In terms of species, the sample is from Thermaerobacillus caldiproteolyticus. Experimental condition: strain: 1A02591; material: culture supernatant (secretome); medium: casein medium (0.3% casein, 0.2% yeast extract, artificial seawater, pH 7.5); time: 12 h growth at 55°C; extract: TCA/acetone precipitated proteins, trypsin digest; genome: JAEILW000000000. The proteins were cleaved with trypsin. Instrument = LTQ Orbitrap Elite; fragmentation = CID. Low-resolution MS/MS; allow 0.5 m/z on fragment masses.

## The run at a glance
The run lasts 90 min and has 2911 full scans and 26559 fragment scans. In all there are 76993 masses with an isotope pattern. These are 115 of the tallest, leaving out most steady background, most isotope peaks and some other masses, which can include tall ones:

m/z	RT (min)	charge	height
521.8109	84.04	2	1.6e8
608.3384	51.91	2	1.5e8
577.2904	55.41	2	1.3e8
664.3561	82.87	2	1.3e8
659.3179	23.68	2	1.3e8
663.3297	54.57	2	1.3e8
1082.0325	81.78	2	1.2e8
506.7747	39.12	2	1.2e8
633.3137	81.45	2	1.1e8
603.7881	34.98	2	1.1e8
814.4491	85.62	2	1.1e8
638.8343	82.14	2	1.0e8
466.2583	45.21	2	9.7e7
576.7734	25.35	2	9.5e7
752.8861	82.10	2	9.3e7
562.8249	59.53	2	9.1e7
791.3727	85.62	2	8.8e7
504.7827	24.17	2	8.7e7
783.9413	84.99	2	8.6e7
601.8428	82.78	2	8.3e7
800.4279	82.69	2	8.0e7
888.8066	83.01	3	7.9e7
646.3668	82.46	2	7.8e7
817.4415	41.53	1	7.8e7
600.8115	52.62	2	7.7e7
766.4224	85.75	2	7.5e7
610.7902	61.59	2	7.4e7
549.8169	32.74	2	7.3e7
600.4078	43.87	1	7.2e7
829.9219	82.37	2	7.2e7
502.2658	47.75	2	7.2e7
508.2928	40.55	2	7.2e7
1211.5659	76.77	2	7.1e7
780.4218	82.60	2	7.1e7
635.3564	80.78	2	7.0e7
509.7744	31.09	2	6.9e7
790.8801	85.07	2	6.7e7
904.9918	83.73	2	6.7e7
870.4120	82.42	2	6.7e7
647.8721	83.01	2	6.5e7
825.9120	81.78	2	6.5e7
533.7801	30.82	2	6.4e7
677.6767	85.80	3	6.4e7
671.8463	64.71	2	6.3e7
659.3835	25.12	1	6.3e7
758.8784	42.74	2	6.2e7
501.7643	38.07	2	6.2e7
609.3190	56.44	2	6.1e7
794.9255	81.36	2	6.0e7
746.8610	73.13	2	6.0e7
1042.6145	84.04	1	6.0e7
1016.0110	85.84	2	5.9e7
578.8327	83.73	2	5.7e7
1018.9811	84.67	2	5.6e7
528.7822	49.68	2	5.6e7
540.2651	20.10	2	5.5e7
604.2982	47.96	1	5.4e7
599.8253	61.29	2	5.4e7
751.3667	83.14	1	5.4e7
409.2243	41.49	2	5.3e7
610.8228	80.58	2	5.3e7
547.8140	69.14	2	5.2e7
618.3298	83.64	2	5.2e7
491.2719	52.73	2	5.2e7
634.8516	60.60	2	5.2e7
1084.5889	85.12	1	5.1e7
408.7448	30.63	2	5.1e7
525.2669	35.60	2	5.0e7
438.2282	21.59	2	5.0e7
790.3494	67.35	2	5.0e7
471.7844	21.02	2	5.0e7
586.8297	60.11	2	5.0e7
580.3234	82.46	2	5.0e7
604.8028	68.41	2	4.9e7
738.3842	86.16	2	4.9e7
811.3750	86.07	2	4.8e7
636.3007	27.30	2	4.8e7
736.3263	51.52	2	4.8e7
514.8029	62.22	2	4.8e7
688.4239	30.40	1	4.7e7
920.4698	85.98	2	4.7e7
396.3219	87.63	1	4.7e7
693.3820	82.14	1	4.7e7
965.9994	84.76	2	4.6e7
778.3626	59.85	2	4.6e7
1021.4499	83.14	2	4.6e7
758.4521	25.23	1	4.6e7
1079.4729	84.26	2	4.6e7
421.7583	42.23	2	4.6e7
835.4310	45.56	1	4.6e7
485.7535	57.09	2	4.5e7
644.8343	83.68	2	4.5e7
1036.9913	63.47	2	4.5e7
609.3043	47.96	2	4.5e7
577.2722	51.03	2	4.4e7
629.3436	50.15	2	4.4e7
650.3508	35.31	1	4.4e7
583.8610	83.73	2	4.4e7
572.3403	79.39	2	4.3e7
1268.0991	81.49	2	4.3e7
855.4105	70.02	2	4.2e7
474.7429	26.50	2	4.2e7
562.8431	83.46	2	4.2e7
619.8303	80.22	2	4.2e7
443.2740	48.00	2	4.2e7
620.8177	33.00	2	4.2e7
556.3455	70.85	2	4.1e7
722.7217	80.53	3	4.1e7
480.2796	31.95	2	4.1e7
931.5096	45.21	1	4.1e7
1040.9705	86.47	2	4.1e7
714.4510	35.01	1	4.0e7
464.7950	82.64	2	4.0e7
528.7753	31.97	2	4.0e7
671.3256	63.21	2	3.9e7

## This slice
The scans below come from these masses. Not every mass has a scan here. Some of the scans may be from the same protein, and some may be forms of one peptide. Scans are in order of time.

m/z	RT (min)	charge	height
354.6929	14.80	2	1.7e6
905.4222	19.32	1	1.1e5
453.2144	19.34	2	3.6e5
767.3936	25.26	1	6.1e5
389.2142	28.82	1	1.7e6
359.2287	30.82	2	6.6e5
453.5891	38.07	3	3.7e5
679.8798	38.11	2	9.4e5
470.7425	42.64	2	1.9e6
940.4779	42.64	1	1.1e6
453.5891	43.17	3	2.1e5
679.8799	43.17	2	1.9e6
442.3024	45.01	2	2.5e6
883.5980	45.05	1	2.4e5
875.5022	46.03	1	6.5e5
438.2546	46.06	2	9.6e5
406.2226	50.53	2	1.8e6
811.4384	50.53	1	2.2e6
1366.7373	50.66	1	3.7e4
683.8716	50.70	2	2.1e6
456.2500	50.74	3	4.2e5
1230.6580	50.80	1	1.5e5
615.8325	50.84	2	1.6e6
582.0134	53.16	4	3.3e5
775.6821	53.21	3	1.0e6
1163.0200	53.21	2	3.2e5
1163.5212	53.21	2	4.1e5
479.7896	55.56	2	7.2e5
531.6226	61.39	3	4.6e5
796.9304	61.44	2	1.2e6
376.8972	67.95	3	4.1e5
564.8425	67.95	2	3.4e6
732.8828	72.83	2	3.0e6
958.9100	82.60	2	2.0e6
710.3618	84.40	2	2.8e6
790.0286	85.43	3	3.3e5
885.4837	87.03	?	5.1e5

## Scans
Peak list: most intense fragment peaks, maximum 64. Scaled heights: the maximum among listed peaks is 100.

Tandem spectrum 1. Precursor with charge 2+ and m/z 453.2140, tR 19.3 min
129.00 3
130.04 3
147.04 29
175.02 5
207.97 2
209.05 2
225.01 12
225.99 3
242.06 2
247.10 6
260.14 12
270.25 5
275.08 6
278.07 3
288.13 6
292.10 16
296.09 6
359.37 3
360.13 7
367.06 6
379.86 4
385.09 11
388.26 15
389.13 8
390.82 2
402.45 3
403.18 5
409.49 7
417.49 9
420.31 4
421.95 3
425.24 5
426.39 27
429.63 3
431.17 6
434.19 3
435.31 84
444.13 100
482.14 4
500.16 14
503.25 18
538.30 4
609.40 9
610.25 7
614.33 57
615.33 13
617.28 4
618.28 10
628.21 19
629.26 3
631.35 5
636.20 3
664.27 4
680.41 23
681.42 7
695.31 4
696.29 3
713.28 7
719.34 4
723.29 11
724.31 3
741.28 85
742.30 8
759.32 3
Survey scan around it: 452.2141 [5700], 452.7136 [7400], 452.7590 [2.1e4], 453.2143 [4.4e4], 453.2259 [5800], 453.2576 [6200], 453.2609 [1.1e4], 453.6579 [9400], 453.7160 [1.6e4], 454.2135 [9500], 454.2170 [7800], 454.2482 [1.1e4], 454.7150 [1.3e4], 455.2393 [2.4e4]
Assignments:
y1 +K	147.04
y3 +QI	388.26
y4 +D	503.25
y5 +D	618.28
y6 +T	719.34
b3 +EGT	288.13
b4 +D	403.18
b4-18	385.09
b5-18	500.16
b6-18	628.21
b7-18	741.28
y2 or a3	260.14
precursor-18(2+)	444.13
Top hit: EGTDDQIK (prob. 99%)
Source protein: serine-type D-Ala-D-Ala carboxypeptidase (HNR31_003774, A0A7V9ZA98, Thermaerobacillus caldiproteolyticus)

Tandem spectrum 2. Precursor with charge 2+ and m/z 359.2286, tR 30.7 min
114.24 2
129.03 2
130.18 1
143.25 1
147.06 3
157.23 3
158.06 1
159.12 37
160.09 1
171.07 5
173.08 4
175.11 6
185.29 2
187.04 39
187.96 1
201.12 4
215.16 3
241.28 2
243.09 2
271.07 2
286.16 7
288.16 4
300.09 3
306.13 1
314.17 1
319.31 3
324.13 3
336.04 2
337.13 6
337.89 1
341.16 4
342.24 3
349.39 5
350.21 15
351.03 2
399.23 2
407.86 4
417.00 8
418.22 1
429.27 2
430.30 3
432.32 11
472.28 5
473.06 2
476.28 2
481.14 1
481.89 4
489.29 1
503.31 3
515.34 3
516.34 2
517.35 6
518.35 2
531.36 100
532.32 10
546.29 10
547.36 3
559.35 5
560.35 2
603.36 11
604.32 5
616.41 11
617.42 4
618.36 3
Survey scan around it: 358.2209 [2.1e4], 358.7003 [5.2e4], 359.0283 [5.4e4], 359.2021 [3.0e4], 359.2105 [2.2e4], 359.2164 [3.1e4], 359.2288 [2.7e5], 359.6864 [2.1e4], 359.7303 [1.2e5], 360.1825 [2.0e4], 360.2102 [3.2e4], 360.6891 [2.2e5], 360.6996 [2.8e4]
Assignments:
y1 +K	147.06
y3 +AT	319.31
y4 +I	432.32
y5 +V	531.36
b2 +SV	187.04
b3 +V	286.16
b4 +I	399.23
a2	159.12
precursor-18(2+)	350.21
y5+i	532.32
Top hit: SVVIATK (prob. 25%)
Source protein: serine-type D-Ala-D-Ala carboxypeptidase (HNR31_003774, A0A7V9ZA98, Thermaerobacillus caldiproteolyticus), if the peptide is right

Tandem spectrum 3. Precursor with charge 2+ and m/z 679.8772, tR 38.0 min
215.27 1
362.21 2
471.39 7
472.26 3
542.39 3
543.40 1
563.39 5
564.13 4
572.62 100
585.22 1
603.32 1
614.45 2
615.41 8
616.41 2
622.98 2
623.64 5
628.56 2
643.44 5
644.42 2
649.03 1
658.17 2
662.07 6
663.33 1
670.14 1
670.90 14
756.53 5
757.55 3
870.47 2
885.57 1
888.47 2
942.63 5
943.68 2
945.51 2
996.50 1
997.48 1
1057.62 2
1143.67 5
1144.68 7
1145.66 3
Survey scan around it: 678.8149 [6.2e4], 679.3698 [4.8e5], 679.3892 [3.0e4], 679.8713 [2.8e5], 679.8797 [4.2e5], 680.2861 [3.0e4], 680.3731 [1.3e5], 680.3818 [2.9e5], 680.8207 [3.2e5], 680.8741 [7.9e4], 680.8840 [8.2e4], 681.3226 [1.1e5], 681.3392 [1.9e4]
Assignments:
y4	471.39
y5 +A	542.39
y6 +T	643.44
y7 +L	756.53
y9 +GE	942.63
y11 +SD	1144.68
y11(2+)	572.62
y12(2+) +T	623.64
b6	603.32
b9 +LTA	888.47
y12-18(2+)	614.45
b9-18	870.47
precursor-18(2+)	670.90
y4+i	472.26
y5+i	543.40
y6+i	644.42
y7+i	757.55
y9+i	943.68
y11+i	1145.66
Top hit: LTSDGELTAPVKK (prob. 99%)
Source protein: serine-type D-Ala-D-Ala carboxypeptidase (HNR31_003774, A0A7V9ZA98, Thermaerobacillus caldiproteolyticus)

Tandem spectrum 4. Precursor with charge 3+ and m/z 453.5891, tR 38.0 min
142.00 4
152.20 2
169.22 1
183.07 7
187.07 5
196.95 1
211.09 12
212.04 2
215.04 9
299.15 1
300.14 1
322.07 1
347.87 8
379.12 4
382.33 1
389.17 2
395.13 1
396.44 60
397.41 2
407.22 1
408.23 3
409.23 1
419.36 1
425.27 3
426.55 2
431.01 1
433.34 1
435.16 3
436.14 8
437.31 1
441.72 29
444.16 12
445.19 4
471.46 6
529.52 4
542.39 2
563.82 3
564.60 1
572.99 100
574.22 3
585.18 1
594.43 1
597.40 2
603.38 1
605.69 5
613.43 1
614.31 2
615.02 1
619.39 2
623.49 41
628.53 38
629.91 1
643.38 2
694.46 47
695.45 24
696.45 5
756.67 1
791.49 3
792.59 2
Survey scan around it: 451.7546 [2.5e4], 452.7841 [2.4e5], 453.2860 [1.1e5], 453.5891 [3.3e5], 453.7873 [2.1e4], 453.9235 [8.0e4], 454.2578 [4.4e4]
The same neutral mass as scan 3, at another charge and at about the same time. The peaks in common include that scan's y4, y6, y11(2+) and y12(2+).
Assignments:
y4	471.46
y6 +TA	643.38
y10(2+)	529.52
y11(2+) +S	572.99
y12(2+) +T	623.49
b2 +LT	215.04
y11-18(2+)	563.82
a2	187.07
Top hit: LTSDGELTAPVKK (prob. 99%)
Source protein: serine-type D-Ala-D-Ala carboxypeptidase (HNR31_003774, A0A7V9ZA98, Thermaerobacillus caldiproteolyticus)

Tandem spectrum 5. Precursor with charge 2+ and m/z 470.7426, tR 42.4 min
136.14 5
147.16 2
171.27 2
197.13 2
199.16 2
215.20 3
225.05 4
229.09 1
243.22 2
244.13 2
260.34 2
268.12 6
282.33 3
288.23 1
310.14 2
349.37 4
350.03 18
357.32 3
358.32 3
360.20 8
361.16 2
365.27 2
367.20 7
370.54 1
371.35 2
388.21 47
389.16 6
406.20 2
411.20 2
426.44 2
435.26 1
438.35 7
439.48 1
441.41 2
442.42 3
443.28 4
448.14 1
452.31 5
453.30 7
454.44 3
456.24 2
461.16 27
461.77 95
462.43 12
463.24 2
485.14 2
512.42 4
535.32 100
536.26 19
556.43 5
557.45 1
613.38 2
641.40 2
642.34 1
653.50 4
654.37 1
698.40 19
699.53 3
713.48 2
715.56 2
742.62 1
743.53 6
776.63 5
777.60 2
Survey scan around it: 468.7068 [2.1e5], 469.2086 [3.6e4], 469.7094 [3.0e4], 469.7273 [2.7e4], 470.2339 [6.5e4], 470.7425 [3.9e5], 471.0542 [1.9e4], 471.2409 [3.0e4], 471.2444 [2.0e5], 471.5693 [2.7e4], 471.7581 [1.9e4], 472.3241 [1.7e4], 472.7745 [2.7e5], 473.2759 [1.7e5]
Assignments:
y2 +YK	310.14
y3 +G	367.20
y4 +A	438.35
y5 +P	535.32
y6 +Y	698.40
b2 +EI	243.22
b2-18	225.05
b3-18	388.21
b5-18	556.43
b6-18	613.38
a2	215.20
y6(2+) or y3-17	350.03
precursor-18(2+)	461.77
imm Y	136.14
b3-18+i	389.16
y4+i	439.48
y5+i	536.26
b5-18+i	557.45
y6+i	699.53
Top hit: EIYPAGYK (prob. 95%)
Source protein: serine-type D-Ala-D-Ala carboxypeptidase (HNR31_003774, A0A7V9ZA98, Thermaerobacillus caldiproteolyticus)

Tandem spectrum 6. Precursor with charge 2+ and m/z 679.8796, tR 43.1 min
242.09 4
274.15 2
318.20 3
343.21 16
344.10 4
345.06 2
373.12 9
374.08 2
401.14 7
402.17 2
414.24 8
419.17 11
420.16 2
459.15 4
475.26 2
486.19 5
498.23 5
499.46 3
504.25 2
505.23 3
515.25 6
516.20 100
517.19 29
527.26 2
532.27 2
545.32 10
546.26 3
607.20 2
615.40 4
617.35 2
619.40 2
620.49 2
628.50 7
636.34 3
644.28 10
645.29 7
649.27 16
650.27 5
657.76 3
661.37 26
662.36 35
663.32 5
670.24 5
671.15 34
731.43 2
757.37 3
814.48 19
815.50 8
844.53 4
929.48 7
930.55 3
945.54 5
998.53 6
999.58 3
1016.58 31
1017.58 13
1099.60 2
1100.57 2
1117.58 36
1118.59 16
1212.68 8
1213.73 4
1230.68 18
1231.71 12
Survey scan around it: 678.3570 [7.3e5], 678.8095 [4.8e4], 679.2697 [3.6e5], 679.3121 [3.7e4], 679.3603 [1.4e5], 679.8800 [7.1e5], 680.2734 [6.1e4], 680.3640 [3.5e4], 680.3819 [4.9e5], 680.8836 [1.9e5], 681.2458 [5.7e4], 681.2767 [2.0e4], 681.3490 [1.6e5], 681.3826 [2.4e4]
Assignments:
y4	414.24
y5 +T	515.25
y6 +L	628.50
y7 +E	757.37
y8 +G	814.48
y9 +D	929.48
y10 +S	1016.58
y11 +T	1117.58
y12 +L	1230.68
b2 +KL	242.09
b5 +TSD	545.32
b7 +GE	731.43
b8 +L	844.53
b9 +T	945.54
b12 +APV	1212.68
y5-17	498.23
y11-18	1099.60
y11-17	1100.57
b5-18	527.26
y3 or b3	343.21
precursor-18(2+)	671.15
b5+i	546.26
y8+i	815.50
y9+i	930.55
y10+i	1017.58
y11+i	1118.59
y12+i	1231.71
Top hit: KLTSDGELTAPVK (prob. 99%)
Source protein: serine-type D-Ala-D-Ala carboxypeptidase (HNR31_003774, A0A7V9ZA98, Thermaerobacillus caldiproteolyticus)

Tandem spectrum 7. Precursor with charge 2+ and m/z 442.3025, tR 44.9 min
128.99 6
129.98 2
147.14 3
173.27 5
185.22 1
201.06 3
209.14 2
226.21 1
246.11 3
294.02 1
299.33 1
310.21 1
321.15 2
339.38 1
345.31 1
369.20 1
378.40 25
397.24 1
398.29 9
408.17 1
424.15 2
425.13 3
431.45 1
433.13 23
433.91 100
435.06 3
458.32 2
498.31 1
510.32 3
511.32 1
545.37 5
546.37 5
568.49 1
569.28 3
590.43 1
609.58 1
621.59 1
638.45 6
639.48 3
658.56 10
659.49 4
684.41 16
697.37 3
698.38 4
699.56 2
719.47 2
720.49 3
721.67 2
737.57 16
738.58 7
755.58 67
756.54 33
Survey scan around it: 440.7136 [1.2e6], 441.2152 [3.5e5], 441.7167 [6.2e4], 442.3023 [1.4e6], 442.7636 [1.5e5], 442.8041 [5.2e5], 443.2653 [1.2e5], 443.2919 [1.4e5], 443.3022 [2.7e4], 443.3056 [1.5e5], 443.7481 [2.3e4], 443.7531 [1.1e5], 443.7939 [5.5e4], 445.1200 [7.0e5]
Assignments:
y1 +K	147.14
y2 +V	246.11
y5 +SLV	545.37
y6 +L	658.56
y7 +P	755.58
y7(2+)	378.40
b6	638.45
b7 +V	737.57
y1-18	128.99
b2-17	209.14
b7-17	720.49
a4	398.29
precursor-18(2+)	433.13
y6+i	659.49
y7+i	756.54
Top hit: KPLSLVVK (prob. 99%)
Source protein: serine-type D-Ala-D-Ala carboxypeptidase (HNR31_003774, A0A7V9ZA98, Thermaerobacillus caldiproteolyticus)

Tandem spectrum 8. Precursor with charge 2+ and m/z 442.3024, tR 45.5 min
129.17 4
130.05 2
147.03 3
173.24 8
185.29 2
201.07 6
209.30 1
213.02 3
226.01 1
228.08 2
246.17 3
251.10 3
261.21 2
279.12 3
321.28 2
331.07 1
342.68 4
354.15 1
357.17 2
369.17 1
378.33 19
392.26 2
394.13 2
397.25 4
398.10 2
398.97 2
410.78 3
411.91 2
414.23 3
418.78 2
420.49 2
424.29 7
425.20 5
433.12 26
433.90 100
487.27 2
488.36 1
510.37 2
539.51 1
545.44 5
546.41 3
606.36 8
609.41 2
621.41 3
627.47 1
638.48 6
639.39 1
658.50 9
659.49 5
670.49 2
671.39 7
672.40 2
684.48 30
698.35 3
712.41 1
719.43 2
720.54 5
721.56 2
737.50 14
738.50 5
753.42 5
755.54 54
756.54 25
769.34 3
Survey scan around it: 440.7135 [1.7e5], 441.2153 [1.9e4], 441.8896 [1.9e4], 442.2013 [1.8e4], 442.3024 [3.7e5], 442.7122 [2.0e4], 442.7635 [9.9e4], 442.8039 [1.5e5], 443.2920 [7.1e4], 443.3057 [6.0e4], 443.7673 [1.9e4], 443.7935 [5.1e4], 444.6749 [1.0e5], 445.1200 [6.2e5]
The same precursor as scan 7. Recurring here: scan 7's b6, b7, y1, y2, y5, y6, y7 and y7(2+).
Assignments:
y1 +K	147.03
y2 +V	246.17
y5 +SLV	545.44
y6 +L	658.50
y7 +P	755.54
y7(2+)	378.33
b6	638.48
b7 +V	737.50
y1-18	129.17
b3-18	321.28
b6-17	621.41
b7-18	719.43
b7-17	720.54
precursor-18(2+)	433.12
b6+i	639.39
y6+i	659.49
b7-17+i	721.56
y7+i	756.54
Top hit: KPLSLVVK (prob. 99%)
Source protein: serine-type D-Ala-D-Ala carboxypeptidase (HNR31_003774, A0A7V9ZA98, Thermaerobacillus caldiproteolyticus)

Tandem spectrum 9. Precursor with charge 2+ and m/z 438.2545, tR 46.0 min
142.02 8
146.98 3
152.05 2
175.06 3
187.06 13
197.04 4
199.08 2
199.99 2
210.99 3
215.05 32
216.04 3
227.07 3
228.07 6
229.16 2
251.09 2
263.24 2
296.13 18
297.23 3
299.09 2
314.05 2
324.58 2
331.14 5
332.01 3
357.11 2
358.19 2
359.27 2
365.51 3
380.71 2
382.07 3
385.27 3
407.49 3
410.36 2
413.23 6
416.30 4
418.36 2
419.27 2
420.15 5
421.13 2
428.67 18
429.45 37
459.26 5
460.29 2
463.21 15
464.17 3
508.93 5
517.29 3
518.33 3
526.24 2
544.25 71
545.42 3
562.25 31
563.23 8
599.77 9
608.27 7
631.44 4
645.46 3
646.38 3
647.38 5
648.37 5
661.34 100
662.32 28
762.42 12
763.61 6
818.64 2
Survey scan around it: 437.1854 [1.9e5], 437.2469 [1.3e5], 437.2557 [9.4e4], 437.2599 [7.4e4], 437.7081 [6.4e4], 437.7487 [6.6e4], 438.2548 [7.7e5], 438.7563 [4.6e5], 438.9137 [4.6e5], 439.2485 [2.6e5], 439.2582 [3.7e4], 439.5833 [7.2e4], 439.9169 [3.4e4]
Assignments:
y1 +K	146.98
y4 +MNA	463.21
y5 +V	562.25
y6 +V	661.34
y7 +T	762.42
b2 +IT	215.05
b4 +VV	413.23
b5 +M	544.25
b2-18	197.04
b3-18	296.13
b5-18	526.24
a2	187.06
a4	385.27
precursor-18(2+)	429.45
y4+i	464.17
b5+i	545.42
y5+i	563.23
y6+i	662.32
y7+i	763.61
Top hit: ITVVMNAK (prob. 99%)
Source protein: serine-type D-Ala-D-Ala carboxypeptidase (HNR31_003774, A0A7V9ZA98, Thermaerobacillus caldiproteolyticus)

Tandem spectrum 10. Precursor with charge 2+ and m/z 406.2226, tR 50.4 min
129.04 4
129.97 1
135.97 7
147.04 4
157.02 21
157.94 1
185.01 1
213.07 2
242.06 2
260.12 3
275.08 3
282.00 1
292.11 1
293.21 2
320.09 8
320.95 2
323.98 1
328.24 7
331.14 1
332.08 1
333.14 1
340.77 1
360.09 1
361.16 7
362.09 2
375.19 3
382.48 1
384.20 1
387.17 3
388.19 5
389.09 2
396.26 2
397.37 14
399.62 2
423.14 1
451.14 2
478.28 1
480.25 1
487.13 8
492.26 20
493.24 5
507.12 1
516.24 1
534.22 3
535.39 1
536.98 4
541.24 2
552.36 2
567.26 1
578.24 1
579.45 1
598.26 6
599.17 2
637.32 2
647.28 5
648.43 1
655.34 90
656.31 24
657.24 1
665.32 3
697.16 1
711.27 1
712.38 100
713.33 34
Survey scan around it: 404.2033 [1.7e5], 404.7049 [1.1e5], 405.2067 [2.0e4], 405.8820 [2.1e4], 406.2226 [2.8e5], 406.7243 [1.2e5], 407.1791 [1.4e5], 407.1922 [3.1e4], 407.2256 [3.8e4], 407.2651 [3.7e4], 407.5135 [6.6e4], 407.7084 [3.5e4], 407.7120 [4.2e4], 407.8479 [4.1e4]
Assignments:
y1 +K	147.04
y2 +I	260.12
y3 +T	361.16
y4 +M	492.26
y5 +Y	655.34
y5(2+)	328.24
y6 +G	712.38
b2 +VG	157.02
b3 +Y	320.09
b4 +M	451.14
b6 +TI	665.32
y2-18	242.06
b5-18	534.22
b6-18	647.28
precursor-18(2+)	397.37
imm Y	135.97
y3+i	362.09
y4+i	493.24
b5-18+i	535.39
b6-18+i	648.43
y5+i	656.31
y6+i	713.33
Top hit: VGYMTIK (prob. 99%)
Source protein: serine-type D-Ala-D-Ala carboxypeptidase (HNR31_003774, A0A7V9ZA98, Thermaerobacillus caldiproteolyticus)

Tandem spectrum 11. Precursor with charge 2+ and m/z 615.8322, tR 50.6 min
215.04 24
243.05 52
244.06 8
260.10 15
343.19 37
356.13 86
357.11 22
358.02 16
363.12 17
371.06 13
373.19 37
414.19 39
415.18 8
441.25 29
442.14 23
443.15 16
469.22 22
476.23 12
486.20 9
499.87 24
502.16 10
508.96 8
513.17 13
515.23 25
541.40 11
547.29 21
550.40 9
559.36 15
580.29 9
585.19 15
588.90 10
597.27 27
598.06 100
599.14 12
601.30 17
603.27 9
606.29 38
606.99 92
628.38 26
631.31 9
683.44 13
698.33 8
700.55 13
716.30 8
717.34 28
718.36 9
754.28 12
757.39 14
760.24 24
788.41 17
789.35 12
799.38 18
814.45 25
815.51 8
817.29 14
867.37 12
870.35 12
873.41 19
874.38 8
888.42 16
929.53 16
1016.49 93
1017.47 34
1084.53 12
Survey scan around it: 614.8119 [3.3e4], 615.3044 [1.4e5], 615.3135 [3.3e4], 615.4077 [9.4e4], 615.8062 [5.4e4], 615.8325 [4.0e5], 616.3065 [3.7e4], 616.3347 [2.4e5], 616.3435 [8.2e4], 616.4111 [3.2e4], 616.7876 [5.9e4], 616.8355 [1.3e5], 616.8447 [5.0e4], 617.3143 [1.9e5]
Compared with scan 3, the neutral mass is about 128.09 Da lighter. Recurring here: that scan's b6 and b9. Moved by the same mass: that scan's y4 to 343.19 (y3 here), y5 to 414.19 (y4 here), y6 to 515.23 (y5 here), y7 to 628.38 (y6 here), y9 to 814.45 (y8 here).
Assignments:
y3 +PVK	343.19
y4 +A	414.19
y5 +T	515.23
y6 +L	628.38
y7 +E	757.39
y8 +G	814.45
y9 +D	929.53
y10 +S	1016.49
y10(2+)	508.96
y11(2+) +T	559.36
b2 +LT	215.04
b6	603.27
b7 +L	716.30
b8 +T	817.29
b9 +A	888.42
b11 +PV	1084.53
b6-18	585.19
b7-18	698.33
b8-18	799.38
b9-18	870.35
precursor-18(2+)	606.99
y4+i	415.18
y8+i	815.51
y10+i	1017.47
Top hit: LTSDGELTAPVK (prob. 99%)
Source protein: serine-type D-Ala-D-Ala carboxypeptidase (HNR31_003774, A0A7V9ZA98, Thermaerobacillus caldiproteolyticus)

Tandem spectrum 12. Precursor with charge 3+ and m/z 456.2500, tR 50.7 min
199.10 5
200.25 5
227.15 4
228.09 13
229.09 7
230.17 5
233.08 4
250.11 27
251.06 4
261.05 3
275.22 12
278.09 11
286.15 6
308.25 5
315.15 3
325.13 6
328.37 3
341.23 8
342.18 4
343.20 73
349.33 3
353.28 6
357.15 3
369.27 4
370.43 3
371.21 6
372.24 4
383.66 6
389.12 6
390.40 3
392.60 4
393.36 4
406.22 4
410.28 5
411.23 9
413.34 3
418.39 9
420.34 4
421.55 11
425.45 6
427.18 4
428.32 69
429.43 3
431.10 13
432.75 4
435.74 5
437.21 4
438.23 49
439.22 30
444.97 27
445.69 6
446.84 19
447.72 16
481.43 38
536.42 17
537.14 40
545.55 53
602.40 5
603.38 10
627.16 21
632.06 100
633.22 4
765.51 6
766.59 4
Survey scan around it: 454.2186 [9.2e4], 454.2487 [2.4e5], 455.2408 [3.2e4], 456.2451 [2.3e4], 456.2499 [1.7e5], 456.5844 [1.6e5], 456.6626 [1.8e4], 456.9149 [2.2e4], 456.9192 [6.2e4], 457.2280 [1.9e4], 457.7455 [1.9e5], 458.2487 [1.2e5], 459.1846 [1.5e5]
Assignments:
y2 +KK	275.22
y8(2+)	481.43
y9(2+) +Q	545.55
y10(2+) +Y	627.16
y10(3+)	418.39
b2 +NY	278.09
b3 +Q	406.22
y9-18(2+)	536.42
Top hit: NYQPVYVIDKK (prob. 99%)
Source protein: serine-type D-Ala-D-Ala carboxypeptidase (HNR31_003774, A0A7V9ZA98, Thermaerobacillus caldiproteolyticus)

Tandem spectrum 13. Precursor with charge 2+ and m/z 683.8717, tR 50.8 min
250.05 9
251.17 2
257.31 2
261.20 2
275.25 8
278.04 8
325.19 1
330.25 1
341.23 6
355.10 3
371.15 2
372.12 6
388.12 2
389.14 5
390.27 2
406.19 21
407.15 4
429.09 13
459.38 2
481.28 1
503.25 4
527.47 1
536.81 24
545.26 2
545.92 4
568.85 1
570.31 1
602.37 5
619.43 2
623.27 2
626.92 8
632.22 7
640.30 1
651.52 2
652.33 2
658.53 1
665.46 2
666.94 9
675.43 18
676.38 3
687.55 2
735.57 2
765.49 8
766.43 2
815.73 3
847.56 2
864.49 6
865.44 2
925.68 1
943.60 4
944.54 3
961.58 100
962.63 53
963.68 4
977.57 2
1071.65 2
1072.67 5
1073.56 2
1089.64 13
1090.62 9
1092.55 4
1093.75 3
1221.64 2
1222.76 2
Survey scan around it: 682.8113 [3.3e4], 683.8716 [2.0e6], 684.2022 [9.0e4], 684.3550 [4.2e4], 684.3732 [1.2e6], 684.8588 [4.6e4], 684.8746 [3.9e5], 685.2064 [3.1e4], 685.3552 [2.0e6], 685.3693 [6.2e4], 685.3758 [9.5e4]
Same neutral mass as scan 12, in a different charge state and at about the same time. Recurring here: that scan's b2, b3, y2 and y10(2+).
Assignments:
y2 +KK	275.25
y3 +D	390.27
y8	961.58
y9 +Q	1089.64
y10(2+) +Y	626.92
b2 +NY	278.04
b3 +Q	406.19
b8	977.57
b9 +D	1092.55
y2-18	257.31
y8-18	943.60
y9-17	1072.67
b3-18	388.12
b3-17	389.14
a2	250.05
y9-18(2+) or y9-17(2+)	536.81
b3+i	407.15
y8+i	962.63
y9-17+i	1073.56
y9+i	1090.62
Top hit: NYQPVYVIDKK (prob. 99%)
Source protein: serine-type D-Ala-D-Ala carboxypeptidase (HNR31_003774, A0A7V9ZA98, Thermaerobacillus caldiproteolyticus)

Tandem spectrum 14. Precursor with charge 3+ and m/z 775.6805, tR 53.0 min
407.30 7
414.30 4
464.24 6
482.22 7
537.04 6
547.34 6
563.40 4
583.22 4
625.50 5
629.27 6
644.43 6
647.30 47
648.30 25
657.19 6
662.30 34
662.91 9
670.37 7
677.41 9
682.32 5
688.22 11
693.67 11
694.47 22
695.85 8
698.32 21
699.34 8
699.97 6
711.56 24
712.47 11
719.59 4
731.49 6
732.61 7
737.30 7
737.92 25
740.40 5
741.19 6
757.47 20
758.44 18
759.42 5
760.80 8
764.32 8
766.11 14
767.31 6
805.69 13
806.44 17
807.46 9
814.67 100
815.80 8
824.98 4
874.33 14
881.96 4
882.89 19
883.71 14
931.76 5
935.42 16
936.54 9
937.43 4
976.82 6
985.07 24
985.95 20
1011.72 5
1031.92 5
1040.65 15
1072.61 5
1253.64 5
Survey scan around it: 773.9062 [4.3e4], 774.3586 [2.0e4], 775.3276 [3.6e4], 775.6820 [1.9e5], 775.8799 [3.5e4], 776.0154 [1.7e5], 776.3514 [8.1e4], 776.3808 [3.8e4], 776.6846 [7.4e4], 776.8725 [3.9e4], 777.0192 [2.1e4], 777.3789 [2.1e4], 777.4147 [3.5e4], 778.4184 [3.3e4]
Assignments:
y4	464.24
y6 +NV	677.41
y7 +E	806.44
y8 +E	935.42
y9 +H	1072.61
y14(2+)	766.11
y15(2+) +P	814.67
y16(2+) +H	882.89
y18(2+) +GF	985.07
b4	414.30
b6 +FH	698.32
b12	1253.64
b13(2+) +H	695.85
b14(2+) +E	760.80
b15(2+) +E	824.98
b16(2+) +N	881.96
b19(2+) +VMS	1040.65
b6+i	699.34
y7+i	807.46
y8+i	936.54
Top hit: DLQGFHPGGTNEHEENVMSAR (prob. 99%)
Source protein: serine-type D-Ala-D-Ala carboxypeptidase (HNR31_003774, A0A7V9ZA98, Thermaerobacillus caldiproteolyticus)

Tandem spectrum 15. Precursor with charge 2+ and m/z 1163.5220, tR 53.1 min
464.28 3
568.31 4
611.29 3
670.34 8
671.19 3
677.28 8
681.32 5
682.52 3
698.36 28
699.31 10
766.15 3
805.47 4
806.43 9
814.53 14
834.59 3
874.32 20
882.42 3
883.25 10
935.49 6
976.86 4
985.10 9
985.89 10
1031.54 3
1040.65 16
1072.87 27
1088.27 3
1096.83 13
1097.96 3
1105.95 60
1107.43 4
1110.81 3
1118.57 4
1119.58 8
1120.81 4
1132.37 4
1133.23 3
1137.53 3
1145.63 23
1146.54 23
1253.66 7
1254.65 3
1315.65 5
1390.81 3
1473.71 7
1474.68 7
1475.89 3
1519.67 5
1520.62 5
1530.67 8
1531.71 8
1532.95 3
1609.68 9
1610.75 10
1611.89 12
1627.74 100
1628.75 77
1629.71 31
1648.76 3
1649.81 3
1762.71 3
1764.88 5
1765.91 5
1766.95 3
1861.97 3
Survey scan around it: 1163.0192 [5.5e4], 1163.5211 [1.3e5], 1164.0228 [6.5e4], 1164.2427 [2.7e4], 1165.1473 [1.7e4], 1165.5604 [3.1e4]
Assignments:
y4	464.28
y6 +NV	677.28
y7 +E	806.43
y8 +E	935.49
y11 +NEH	1315.65
y13 +GT	1473.71
y14 +G	1530.67
y15 +P	1627.74
y15(2+)	814.53
y16 +H	1764.88
y16(2+)	883.25
y18(2+) +GF	985.10
y20(2+) +LQ	1105.95
b6	698.36
b12	1253.66
b14 +HE	1519.67
b15 +E	1648.76
b16 +N	1762.71
b17 +V	1861.97
y15-18	1609.68
y15-17	1610.75
y15-18(2+)	805.47
b6-17	681.32
b11-17	1107.43
a6	670.34
b6+i	699.31
b12+i	1254.65
y13+i	1474.68
b14+i	1520.62
y14+i	1531.71
y15-17+i	1611.89
y15+i	1628.75
b15+i	1649.81
y16+i	1765.91
Top hit: DLQGFHPGGTNEHEENVMSAR as its M+1 isotope (prob. 99%)
Source protein: serine-type D-Ala-D-Ala carboxypeptidase (HNR31_003774, A0A7V9ZA98, Thermaerobacillus caldiproteolyticus)

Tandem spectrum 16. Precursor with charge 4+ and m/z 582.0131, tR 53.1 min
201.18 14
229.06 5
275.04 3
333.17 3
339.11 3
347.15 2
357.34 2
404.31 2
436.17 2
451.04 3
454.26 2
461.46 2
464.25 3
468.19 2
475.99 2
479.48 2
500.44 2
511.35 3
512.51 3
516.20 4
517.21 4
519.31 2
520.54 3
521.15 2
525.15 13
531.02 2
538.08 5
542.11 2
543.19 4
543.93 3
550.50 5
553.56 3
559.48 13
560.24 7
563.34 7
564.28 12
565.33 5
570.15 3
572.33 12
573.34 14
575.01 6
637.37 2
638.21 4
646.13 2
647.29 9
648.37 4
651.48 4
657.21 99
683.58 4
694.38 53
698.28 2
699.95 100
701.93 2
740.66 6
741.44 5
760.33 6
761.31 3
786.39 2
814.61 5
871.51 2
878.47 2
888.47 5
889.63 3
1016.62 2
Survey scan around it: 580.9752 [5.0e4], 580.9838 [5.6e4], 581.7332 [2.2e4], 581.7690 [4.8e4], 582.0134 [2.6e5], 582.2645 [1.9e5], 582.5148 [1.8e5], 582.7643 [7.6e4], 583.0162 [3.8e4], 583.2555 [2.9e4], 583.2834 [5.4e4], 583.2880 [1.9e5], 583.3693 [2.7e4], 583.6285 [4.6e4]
The same neutral mass as scan 14, in a different charge state and at about the same time. Shared peaks include that scan's b14(2+), y4 and y15(2+).
Assignments:
y3 +SAR	333.17
y4 +M	464.25
y5 +V	563.34
y15(2+)	814.61
y18(3+) +GFH	657.21
b14(2+)	760.33
b19(3+)	694.38
a2	201.18
y19(3+) or y12-18(2+)	699.95
Top hit: DLQGFHPGGTNEHEENVMSAR (prob. 99%)
Source protein: serine-type D-Ala-D-Ala carboxypeptidase (HNR31_003774, A0A7V9ZA98, Thermaerobacillus caldiproteolyticus)

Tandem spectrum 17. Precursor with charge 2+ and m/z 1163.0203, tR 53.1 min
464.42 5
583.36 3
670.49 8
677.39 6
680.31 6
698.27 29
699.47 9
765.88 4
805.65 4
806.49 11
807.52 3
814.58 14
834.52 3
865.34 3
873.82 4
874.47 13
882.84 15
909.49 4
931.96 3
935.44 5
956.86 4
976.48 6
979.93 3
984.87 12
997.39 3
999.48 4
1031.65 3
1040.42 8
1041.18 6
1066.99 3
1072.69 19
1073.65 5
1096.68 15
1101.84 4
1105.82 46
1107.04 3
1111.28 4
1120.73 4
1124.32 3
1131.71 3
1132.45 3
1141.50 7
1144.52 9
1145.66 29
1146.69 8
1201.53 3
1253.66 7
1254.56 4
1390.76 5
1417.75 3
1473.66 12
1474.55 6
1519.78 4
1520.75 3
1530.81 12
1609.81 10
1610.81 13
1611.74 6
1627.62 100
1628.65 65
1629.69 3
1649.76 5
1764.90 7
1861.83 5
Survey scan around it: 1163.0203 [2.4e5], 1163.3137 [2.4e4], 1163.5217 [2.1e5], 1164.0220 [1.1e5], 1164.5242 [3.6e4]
The same neutral mass as scan 14, at another charge and at about the same time. The peaks in common include that scan's y6, y7, y8, y9, y14(2+), y15(2+), y16(2+) and y18(2+).
Assignments:
y4	464.42
y6 +NV	677.39
y7 +E	806.49
y8 +E	935.44
y9 +H	1072.69
y10 +E	1201.53
y13 +GTN	1473.66
y14 +G	1530.81
y14(2+)	765.88
y15 +P	1627.62
y15(2+)	814.58
y16 +H	1764.90
y16(2+)	882.84
y18(2+) +GF	984.87
y20(2+) +LQ	1105.82
b6	698.27
b9 +PGG	909.49
b12 +TNE	1253.66
b13 +H	1390.76
b14 +E	1519.78
b17 +ENV	1861.83
y15-18	1609.81
y15-17	1610.81
b6-18	680.31
b8-18	834.52
a6	670.49
y20-18(2+) or a11	1096.68
b6+i	699.47
y7+i	807.52
y9+i	1073.65
b12+i	1254.56
y13+i	1474.55
b14+i	1520.75
y15-17+i	1611.74
y15+i	1628.65
Top hit: DLQGFHPGGTNEHEENVMSAR (prob. 99%)
Source protein: serine-type D-Ala-D-Ala carboxypeptidase (HNR31_003774, A0A7V9ZA98, Thermaerobacillus caldiproteolyticus)

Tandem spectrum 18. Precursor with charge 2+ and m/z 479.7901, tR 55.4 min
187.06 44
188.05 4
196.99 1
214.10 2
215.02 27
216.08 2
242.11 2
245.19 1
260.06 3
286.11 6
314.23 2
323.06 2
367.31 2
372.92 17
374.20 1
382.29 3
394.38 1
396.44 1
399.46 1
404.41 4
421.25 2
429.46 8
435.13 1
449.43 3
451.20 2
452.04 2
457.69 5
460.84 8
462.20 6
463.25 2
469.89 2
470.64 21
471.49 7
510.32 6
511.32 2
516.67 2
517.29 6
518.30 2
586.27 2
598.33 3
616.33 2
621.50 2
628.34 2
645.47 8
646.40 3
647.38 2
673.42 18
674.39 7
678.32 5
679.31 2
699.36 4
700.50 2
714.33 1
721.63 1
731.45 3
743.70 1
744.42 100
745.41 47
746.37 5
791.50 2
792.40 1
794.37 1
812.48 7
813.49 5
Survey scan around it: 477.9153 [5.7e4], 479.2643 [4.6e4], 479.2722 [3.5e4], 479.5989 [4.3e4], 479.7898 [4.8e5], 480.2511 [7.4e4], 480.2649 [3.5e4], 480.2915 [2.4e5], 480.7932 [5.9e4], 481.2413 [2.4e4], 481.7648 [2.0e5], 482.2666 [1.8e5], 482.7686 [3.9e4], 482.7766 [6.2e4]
Assignments:
y2 +LK	260.06
y4 +HL	510.32
y5 +Y	673.42
y6 +A	744.42
y6(2+)	372.92
y7(2+) +L	429.46
b2 +TL	215.02
b3 +A	286.11
b5 +YH	586.27
b6 +L	699.36
b7 +L	812.48
a2	187.06
a4	421.25
precursor-18(2+)	470.64
y4+i	511.32
y5+i	674.39
b6+i	700.50
y6+i	745.41
Top hit: TLAYHLLK (prob. 99%)
Source protein: serine-type D-Ala-D-Ala carboxypeptidase (HNR31_003774, A0A7V9ZA98, Thermaerobacillus caldiproteolyticus)

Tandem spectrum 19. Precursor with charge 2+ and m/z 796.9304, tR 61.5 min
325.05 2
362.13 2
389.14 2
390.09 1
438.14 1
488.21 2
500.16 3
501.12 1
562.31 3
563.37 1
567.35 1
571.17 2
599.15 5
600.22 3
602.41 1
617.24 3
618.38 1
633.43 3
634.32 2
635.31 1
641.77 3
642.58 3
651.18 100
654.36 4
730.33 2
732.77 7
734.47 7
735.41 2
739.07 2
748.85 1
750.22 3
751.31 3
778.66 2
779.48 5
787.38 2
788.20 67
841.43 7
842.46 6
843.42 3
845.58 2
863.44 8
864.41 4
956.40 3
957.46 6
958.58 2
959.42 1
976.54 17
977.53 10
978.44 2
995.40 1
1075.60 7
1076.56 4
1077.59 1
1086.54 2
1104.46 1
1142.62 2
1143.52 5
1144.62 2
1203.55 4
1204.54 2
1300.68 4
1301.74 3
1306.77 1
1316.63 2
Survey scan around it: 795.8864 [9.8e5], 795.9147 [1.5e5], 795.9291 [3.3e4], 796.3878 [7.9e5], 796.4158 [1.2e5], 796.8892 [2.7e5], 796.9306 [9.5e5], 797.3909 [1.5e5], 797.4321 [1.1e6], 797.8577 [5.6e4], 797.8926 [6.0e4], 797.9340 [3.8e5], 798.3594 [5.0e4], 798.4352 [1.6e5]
Assignments:
y5	562.31
y6 +A	633.43
y7 +T	734.47
y8 +E	863.44
y9 +L	976.54
y10 +V	1075.60
y12(2+) +PQ	651.18
b5	617.24
y8-18	845.58
b4-18	500.16
b7-18	841.43
precursor-18(2+)	788.20
y5+i	563.37
y7+i	735.41
y8+i	864.41
y9+i	977.53
y10+i	1076.56
Top hit: EYPQVLETASISKK (prob. 99%)
Source protein: serine-type D-Ala-D-Ala carboxypeptidase (HNR31_003774, A0A7V9ZA98, Thermaerobacillus caldiproteolyticus)

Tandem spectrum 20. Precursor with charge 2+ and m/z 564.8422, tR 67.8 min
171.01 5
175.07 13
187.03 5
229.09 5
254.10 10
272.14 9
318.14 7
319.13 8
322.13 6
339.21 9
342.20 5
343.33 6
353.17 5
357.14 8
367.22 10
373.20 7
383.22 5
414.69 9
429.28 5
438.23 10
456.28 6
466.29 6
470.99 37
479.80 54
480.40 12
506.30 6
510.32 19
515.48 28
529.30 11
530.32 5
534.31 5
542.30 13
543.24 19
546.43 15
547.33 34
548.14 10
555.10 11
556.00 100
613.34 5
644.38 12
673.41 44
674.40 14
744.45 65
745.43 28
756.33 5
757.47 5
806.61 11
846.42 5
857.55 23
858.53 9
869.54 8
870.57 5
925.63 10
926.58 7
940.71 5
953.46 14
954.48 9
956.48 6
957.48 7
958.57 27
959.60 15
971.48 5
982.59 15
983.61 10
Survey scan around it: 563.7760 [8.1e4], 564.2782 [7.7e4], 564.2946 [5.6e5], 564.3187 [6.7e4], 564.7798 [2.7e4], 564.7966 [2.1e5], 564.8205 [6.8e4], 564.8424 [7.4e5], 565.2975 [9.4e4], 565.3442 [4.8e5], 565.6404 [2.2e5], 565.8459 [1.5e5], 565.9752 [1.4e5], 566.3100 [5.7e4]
Compared with scan 18, the neutral mass is about 170.10 Da heavier. The peaks in common include scan 18's y4, y5, y6 and y7(2+). Shifted by that mass: that scan's b3 to 456.28 (b5 here), b5 to 756.33 (b7 here), b6 to 869.54 (b8 here), b7 to 982.59 (b9 here).
Assignments:
y3 +LLK	373.20
y4 +H	510.32
y5 +Y	673.41
y6 +A	744.45
y7 +L	857.55
y7(2+)	429.28
y8 +T	958.57
y8(2+)	479.80
y9(2+) +A	515.48
b2 +VA	171.01
b3 +T	272.14
b5 +LA	456.28
b7 +YH	756.33
b8 +L	869.54
b9 +L	982.59
y8-18	940.71
y8-18(2+)	470.99
b3-18	254.10
b4-18	367.22
b5-18	438.23
precursor-18(2+)	556.00
y5+i	674.40
y6+i	745.43
y7+i	858.53
b8+i	870.57
y8+i	959.60
b9+i	983.61
Top hit: VATLAYHLLK (prob. 99%)
Source protein: serine-type D-Ala-D-Ala carboxypeptidase (HNR31_003774, A0A7V9ZA98, Thermaerobacillus caldiproteolyticus)

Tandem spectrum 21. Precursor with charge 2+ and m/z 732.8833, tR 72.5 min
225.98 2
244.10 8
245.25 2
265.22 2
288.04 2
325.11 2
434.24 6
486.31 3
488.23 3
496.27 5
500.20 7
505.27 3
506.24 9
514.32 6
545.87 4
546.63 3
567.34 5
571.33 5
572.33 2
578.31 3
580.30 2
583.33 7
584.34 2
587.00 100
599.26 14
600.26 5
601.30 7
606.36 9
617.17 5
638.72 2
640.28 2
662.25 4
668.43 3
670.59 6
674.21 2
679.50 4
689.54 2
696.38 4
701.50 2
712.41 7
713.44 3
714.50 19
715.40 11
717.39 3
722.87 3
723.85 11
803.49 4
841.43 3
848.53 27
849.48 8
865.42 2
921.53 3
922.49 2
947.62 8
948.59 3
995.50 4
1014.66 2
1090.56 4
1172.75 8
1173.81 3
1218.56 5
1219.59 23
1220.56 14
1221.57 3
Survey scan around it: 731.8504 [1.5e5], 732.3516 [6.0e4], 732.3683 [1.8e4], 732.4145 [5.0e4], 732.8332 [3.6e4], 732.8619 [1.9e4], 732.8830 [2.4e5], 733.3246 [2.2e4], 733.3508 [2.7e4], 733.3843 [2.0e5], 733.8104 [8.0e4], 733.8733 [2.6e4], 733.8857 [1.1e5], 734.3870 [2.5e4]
Compared with scan 19, the neutral mass is about 128.09 Da lighter. Moved by the same mass: scan 19's y5 to 434.24 (y4 here), y6 to 505.27 (y5 here), y7 to 606.36 (y6 here), y9 to 848.53 (y8 here), y10 to 947.62 (y9 here).
Assignments:
y4	434.24
y5 +A	505.27
y6 +T	606.36
y8 +LE	848.53
y9 +V	947.62
y11 +PQ	1172.75
y11(2+)	587.00
y12(2+) +Y	668.43
y5-17	488.23
y7-18	717.39
b4-18	500.20
b5-18	599.26
b6-18	712.41
b7-18	841.43
a2	265.22
a10	1090.56
precursor-18(2+)	723.85
y8+i	849.48
y9+i	948.59
y11+i	1173.81
Top hit: EYPQVLETASISK (prob. 99%)
Source protein: serine-type D-Ala-D-Ala carboxypeptidase (HNR31_003774, A0A7V9ZA98, Thermaerobacillus caldiproteolyticus)

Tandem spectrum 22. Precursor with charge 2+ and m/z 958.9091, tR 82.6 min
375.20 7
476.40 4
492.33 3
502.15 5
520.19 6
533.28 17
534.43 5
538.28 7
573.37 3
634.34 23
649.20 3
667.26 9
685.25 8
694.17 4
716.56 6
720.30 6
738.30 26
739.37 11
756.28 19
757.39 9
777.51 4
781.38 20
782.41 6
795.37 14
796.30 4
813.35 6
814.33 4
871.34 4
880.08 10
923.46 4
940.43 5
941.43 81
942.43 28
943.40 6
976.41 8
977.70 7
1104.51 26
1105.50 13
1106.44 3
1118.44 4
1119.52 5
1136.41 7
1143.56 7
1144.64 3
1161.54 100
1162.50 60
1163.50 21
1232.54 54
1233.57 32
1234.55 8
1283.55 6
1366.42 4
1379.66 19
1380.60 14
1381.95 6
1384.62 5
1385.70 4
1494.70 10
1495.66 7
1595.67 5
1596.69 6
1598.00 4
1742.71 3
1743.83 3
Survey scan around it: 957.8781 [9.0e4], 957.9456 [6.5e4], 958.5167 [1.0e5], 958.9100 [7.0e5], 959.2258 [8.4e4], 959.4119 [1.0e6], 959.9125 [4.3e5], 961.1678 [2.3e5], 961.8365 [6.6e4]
Assignments:
y3 +AER	375.20
y4 +T	476.40
y5 +G	533.28
y6 +T	634.34
y7 +F	781.38
y8 +C[Carbamidomethyl]	941.43
y9 +Y	1104.51
y10 +G	1161.54
y11 +A	1232.54
y12 +F	1379.66
y13 +D	1494.70
y15(2+) +YT	880.08
b5	538.28
b6 +F	685.25
b7 +A	756.28
b8 +G	813.35
b9 +Y	976.41
b10 +C[Carbamidomethyl]	1136.41
b11 +F	1283.55
b12 +T	1384.62
b16	1742.71
y8-18	923.46
y10-18	1143.56
b5-18	520.19
b6-18	667.26
b7-18	738.30
b8-18	795.37
b10-18	1118.44
b15-17	1596.69
y5+i	534.43
b7-18+i	739.37
b7+i	757.39
y7+i	782.41
b8-18+i	796.30
b8+i	814.33
y8+i	942.43
y9+i	1105.50
y10-18+i	1144.64
y10+i	1162.50
y11+i	1233.57
y12+i	1380.60
b12+i	1385.70
y13+i	1495.66
b16+i	1743.83
Top hit: TGYTDFAGYC[Carbamidomethyl]FTGTAER (prob. 99%)
Source protein: serine-type D-Ala-D-Ala carboxypeptidase (HNR31_003774, A0A7V9ZA98, Thermaerobacillus caldiproteolyticus)

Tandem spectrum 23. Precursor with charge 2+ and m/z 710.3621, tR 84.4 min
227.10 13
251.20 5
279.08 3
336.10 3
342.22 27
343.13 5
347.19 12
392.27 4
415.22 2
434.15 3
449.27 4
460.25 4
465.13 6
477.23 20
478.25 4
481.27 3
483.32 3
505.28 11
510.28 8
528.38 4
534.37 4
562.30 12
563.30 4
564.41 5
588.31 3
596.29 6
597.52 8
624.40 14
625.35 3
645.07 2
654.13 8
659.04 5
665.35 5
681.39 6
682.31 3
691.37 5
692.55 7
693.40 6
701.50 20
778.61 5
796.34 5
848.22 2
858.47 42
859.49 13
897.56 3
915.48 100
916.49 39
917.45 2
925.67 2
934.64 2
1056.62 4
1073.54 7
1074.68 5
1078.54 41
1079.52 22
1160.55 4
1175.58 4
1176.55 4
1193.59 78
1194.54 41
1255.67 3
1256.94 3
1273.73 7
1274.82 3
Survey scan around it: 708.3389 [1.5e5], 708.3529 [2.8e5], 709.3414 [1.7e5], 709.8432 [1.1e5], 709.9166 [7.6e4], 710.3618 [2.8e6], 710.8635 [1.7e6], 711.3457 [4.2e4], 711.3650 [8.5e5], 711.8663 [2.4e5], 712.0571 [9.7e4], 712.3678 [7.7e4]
Assignments:
y3 +SLK	347.19
y4 +Y	510.28
y5 +N	624.40
y7 +FS	858.47
y8 +G	915.48
y9 +Y	1078.54
y10 +D	1193.59
y10(2+)	597.52
y11(2+) +L	654.13
b2 +LL	227.10
b3 +D	342.22
b4 +Y	505.28
b5 +G	562.30
b7 +FS	796.34
b9 +NY	1073.54
b10 +S	1160.55
b11 +L	1273.73
y8-18	897.56
y10-18	1175.58
y10-17	1176.55
b6-18	691.37
b11-18	1255.67
a4	477.23
a5	534.37
a6	681.39
precursor-18(2+)	701.50
b5+i	563.30
y5+i	625.35
y7+i	859.49
y8+i	916.49
b9+i	1074.68
y9+i	1079.52
y10+i	1194.54
b11+i	1274.82
Top hit: LLDYGFSNYSLK (prob. 99%)
Source protein: serine-type D-Ala-D-Ala carboxypeptidase (HNR31_003774, A0A7V9ZA98, Thermaerobacillus caldiproteolyticus)

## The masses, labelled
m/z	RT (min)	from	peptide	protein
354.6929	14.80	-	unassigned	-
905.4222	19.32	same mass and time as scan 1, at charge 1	EGTDDQIK	serine-type D-Ala-D-Ala carboxypeptidase (A0A7V9ZA98)
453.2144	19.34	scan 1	EGTDDQIK	serine-type D-Ala-D-Ala carboxypeptidase (A0A7V9ZA98)
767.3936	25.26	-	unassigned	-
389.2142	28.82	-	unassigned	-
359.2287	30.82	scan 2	SVVIATK (only a guess)	serine-type D-Ala-D-Ala carboxypeptidase (A0A7V9ZA98), if the peptide is right
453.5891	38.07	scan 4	LTSDGELTAPVKK	serine-type D-Ala-D-Ala carboxypeptidase (A0A7V9ZA98)
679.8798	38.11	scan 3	LTSDGELTAPVKK	serine-type D-Ala-D-Ala carboxypeptidase (A0A7V9ZA98)
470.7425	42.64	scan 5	EIYPAGYK	serine-type D-Ala-D-Ala carboxypeptidase (A0A7V9ZA98)
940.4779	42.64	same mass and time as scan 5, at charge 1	EIYPAGYK	serine-type D-Ala-D-Ala carboxypeptidase (A0A7V9ZA98)
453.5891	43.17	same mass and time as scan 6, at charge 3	KLTSDGELTAPVK	serine-type D-Ala-D-Ala carboxypeptidase (A0A7V9ZA98)
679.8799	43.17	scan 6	KLTSDGELTAPVK	serine-type D-Ala-D-Ala carboxypeptidase (A0A7V9ZA98)
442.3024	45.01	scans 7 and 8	KPLSLVVK	serine-type D-Ala-D-Ala carboxypeptidase (A0A7V9ZA98)
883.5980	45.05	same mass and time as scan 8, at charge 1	KPLSLVVK	serine-type D-Ala-D-Ala carboxypeptidase (A0A7V9ZA98)
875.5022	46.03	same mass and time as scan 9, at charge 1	ITVVMNAK	serine-type D-Ala-D-Ala carboxypeptidase (A0A7V9ZA98)
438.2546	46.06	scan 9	ITVVMNAK	serine-type D-Ala-D-Ala carboxypeptidase (A0A7V9ZA98)
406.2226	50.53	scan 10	VGYMTIK	serine-type D-Ala-D-Ala carboxypeptidase (A0A7V9ZA98)
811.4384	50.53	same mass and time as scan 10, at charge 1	VGYMTIK	serine-type D-Ala-D-Ala carboxypeptidase (A0A7V9ZA98)
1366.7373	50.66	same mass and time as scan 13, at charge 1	NYQPVYVIDKK	serine-type D-Ala-D-Ala carboxypeptidase (A0A7V9ZA98)
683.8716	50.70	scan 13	NYQPVYVIDKK	serine-type D-Ala-D-Ala carboxypeptidase (A0A7V9ZA98)
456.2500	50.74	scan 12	NYQPVYVIDKK	serine-type D-Ala-D-Ala carboxypeptidase (A0A7V9ZA98)
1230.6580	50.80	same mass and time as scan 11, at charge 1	LTSDGELTAPVK	serine-type D-Ala-D-Ala carboxypeptidase (A0A7V9ZA98)
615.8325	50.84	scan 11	LTSDGELTAPVK	serine-type D-Ala-D-Ala carboxypeptidase (A0A7V9ZA98)
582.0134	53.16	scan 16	DLQGFHPGGTNEHEENVMSAR	serine-type D-Ala-D-Ala carboxypeptidase (A0A7V9ZA98)
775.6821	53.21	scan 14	DLQGFHPGGTNEHEENVMSAR	serine-type D-Ala-D-Ala carboxypeptidase (A0A7V9ZA98)
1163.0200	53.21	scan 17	DLQGFHPGGTNEHEENVMSAR	serine-type D-Ala-D-Ala carboxypeptidase (A0A7V9ZA98)
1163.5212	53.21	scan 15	DLQGFHPGGTNEHEENVMSAR as its M+1 isotope	serine-type D-Ala-D-Ala carboxypeptidase (A0A7V9ZA98)
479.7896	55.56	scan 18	TLAYHLLK	serine-type D-Ala-D-Ala carboxypeptidase (A0A7V9ZA98)
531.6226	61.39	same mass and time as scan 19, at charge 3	EYPQVLETASISKK	serine-type D-Ala-D-Ala carboxypeptidase (A0A7V9ZA98)
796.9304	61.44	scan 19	EYPQVLETASISKK	serine-type D-Ala-D-Ala carboxypeptidase (A0A7V9ZA98)
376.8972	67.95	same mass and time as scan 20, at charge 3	VATLAYHLLK	serine-type D-Ala-D-Ala carboxypeptidase (A0A7V9ZA98)
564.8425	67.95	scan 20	VATLAYHLLK	serine-type D-Ala-D-Ala carboxypeptidase (A0A7V9ZA98)
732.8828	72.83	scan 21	EYPQVLETASISK	serine-type D-Ala-D-Ala carboxypeptidase (A0A7V9ZA98)
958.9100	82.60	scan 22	TGYTDFAGYC[Carbamidomethyl]FTGTAER	serine-type D-Ala-D-Ala carboxypeptidase (A0A7V9ZA98)
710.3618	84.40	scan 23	LLDYGFSNYSLK	serine-type D-Ala-D-Ala carboxypeptidase (A0A7V9ZA98)
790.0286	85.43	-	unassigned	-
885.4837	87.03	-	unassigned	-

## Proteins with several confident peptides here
- Scans 1, 3, 4, 5, 6, 7, 8, 9, 10, 11, 12, 13, 14, 15, 16, 17, 18, 19, 20, 21, 22 and 23: 16 peptides of serine-type D-Ala-D-Ala carboxypeptidase (HNR31_003774, A0A7V9ZA98, Thermaerobacillus caldiproteolyticus). These scans cover residues 177-197, 199-222, 226-233, 256-272, 278-285, 302-321, 344-351, 357-381 and 385-391 of its 451 residues. Scan 2 may belong here too.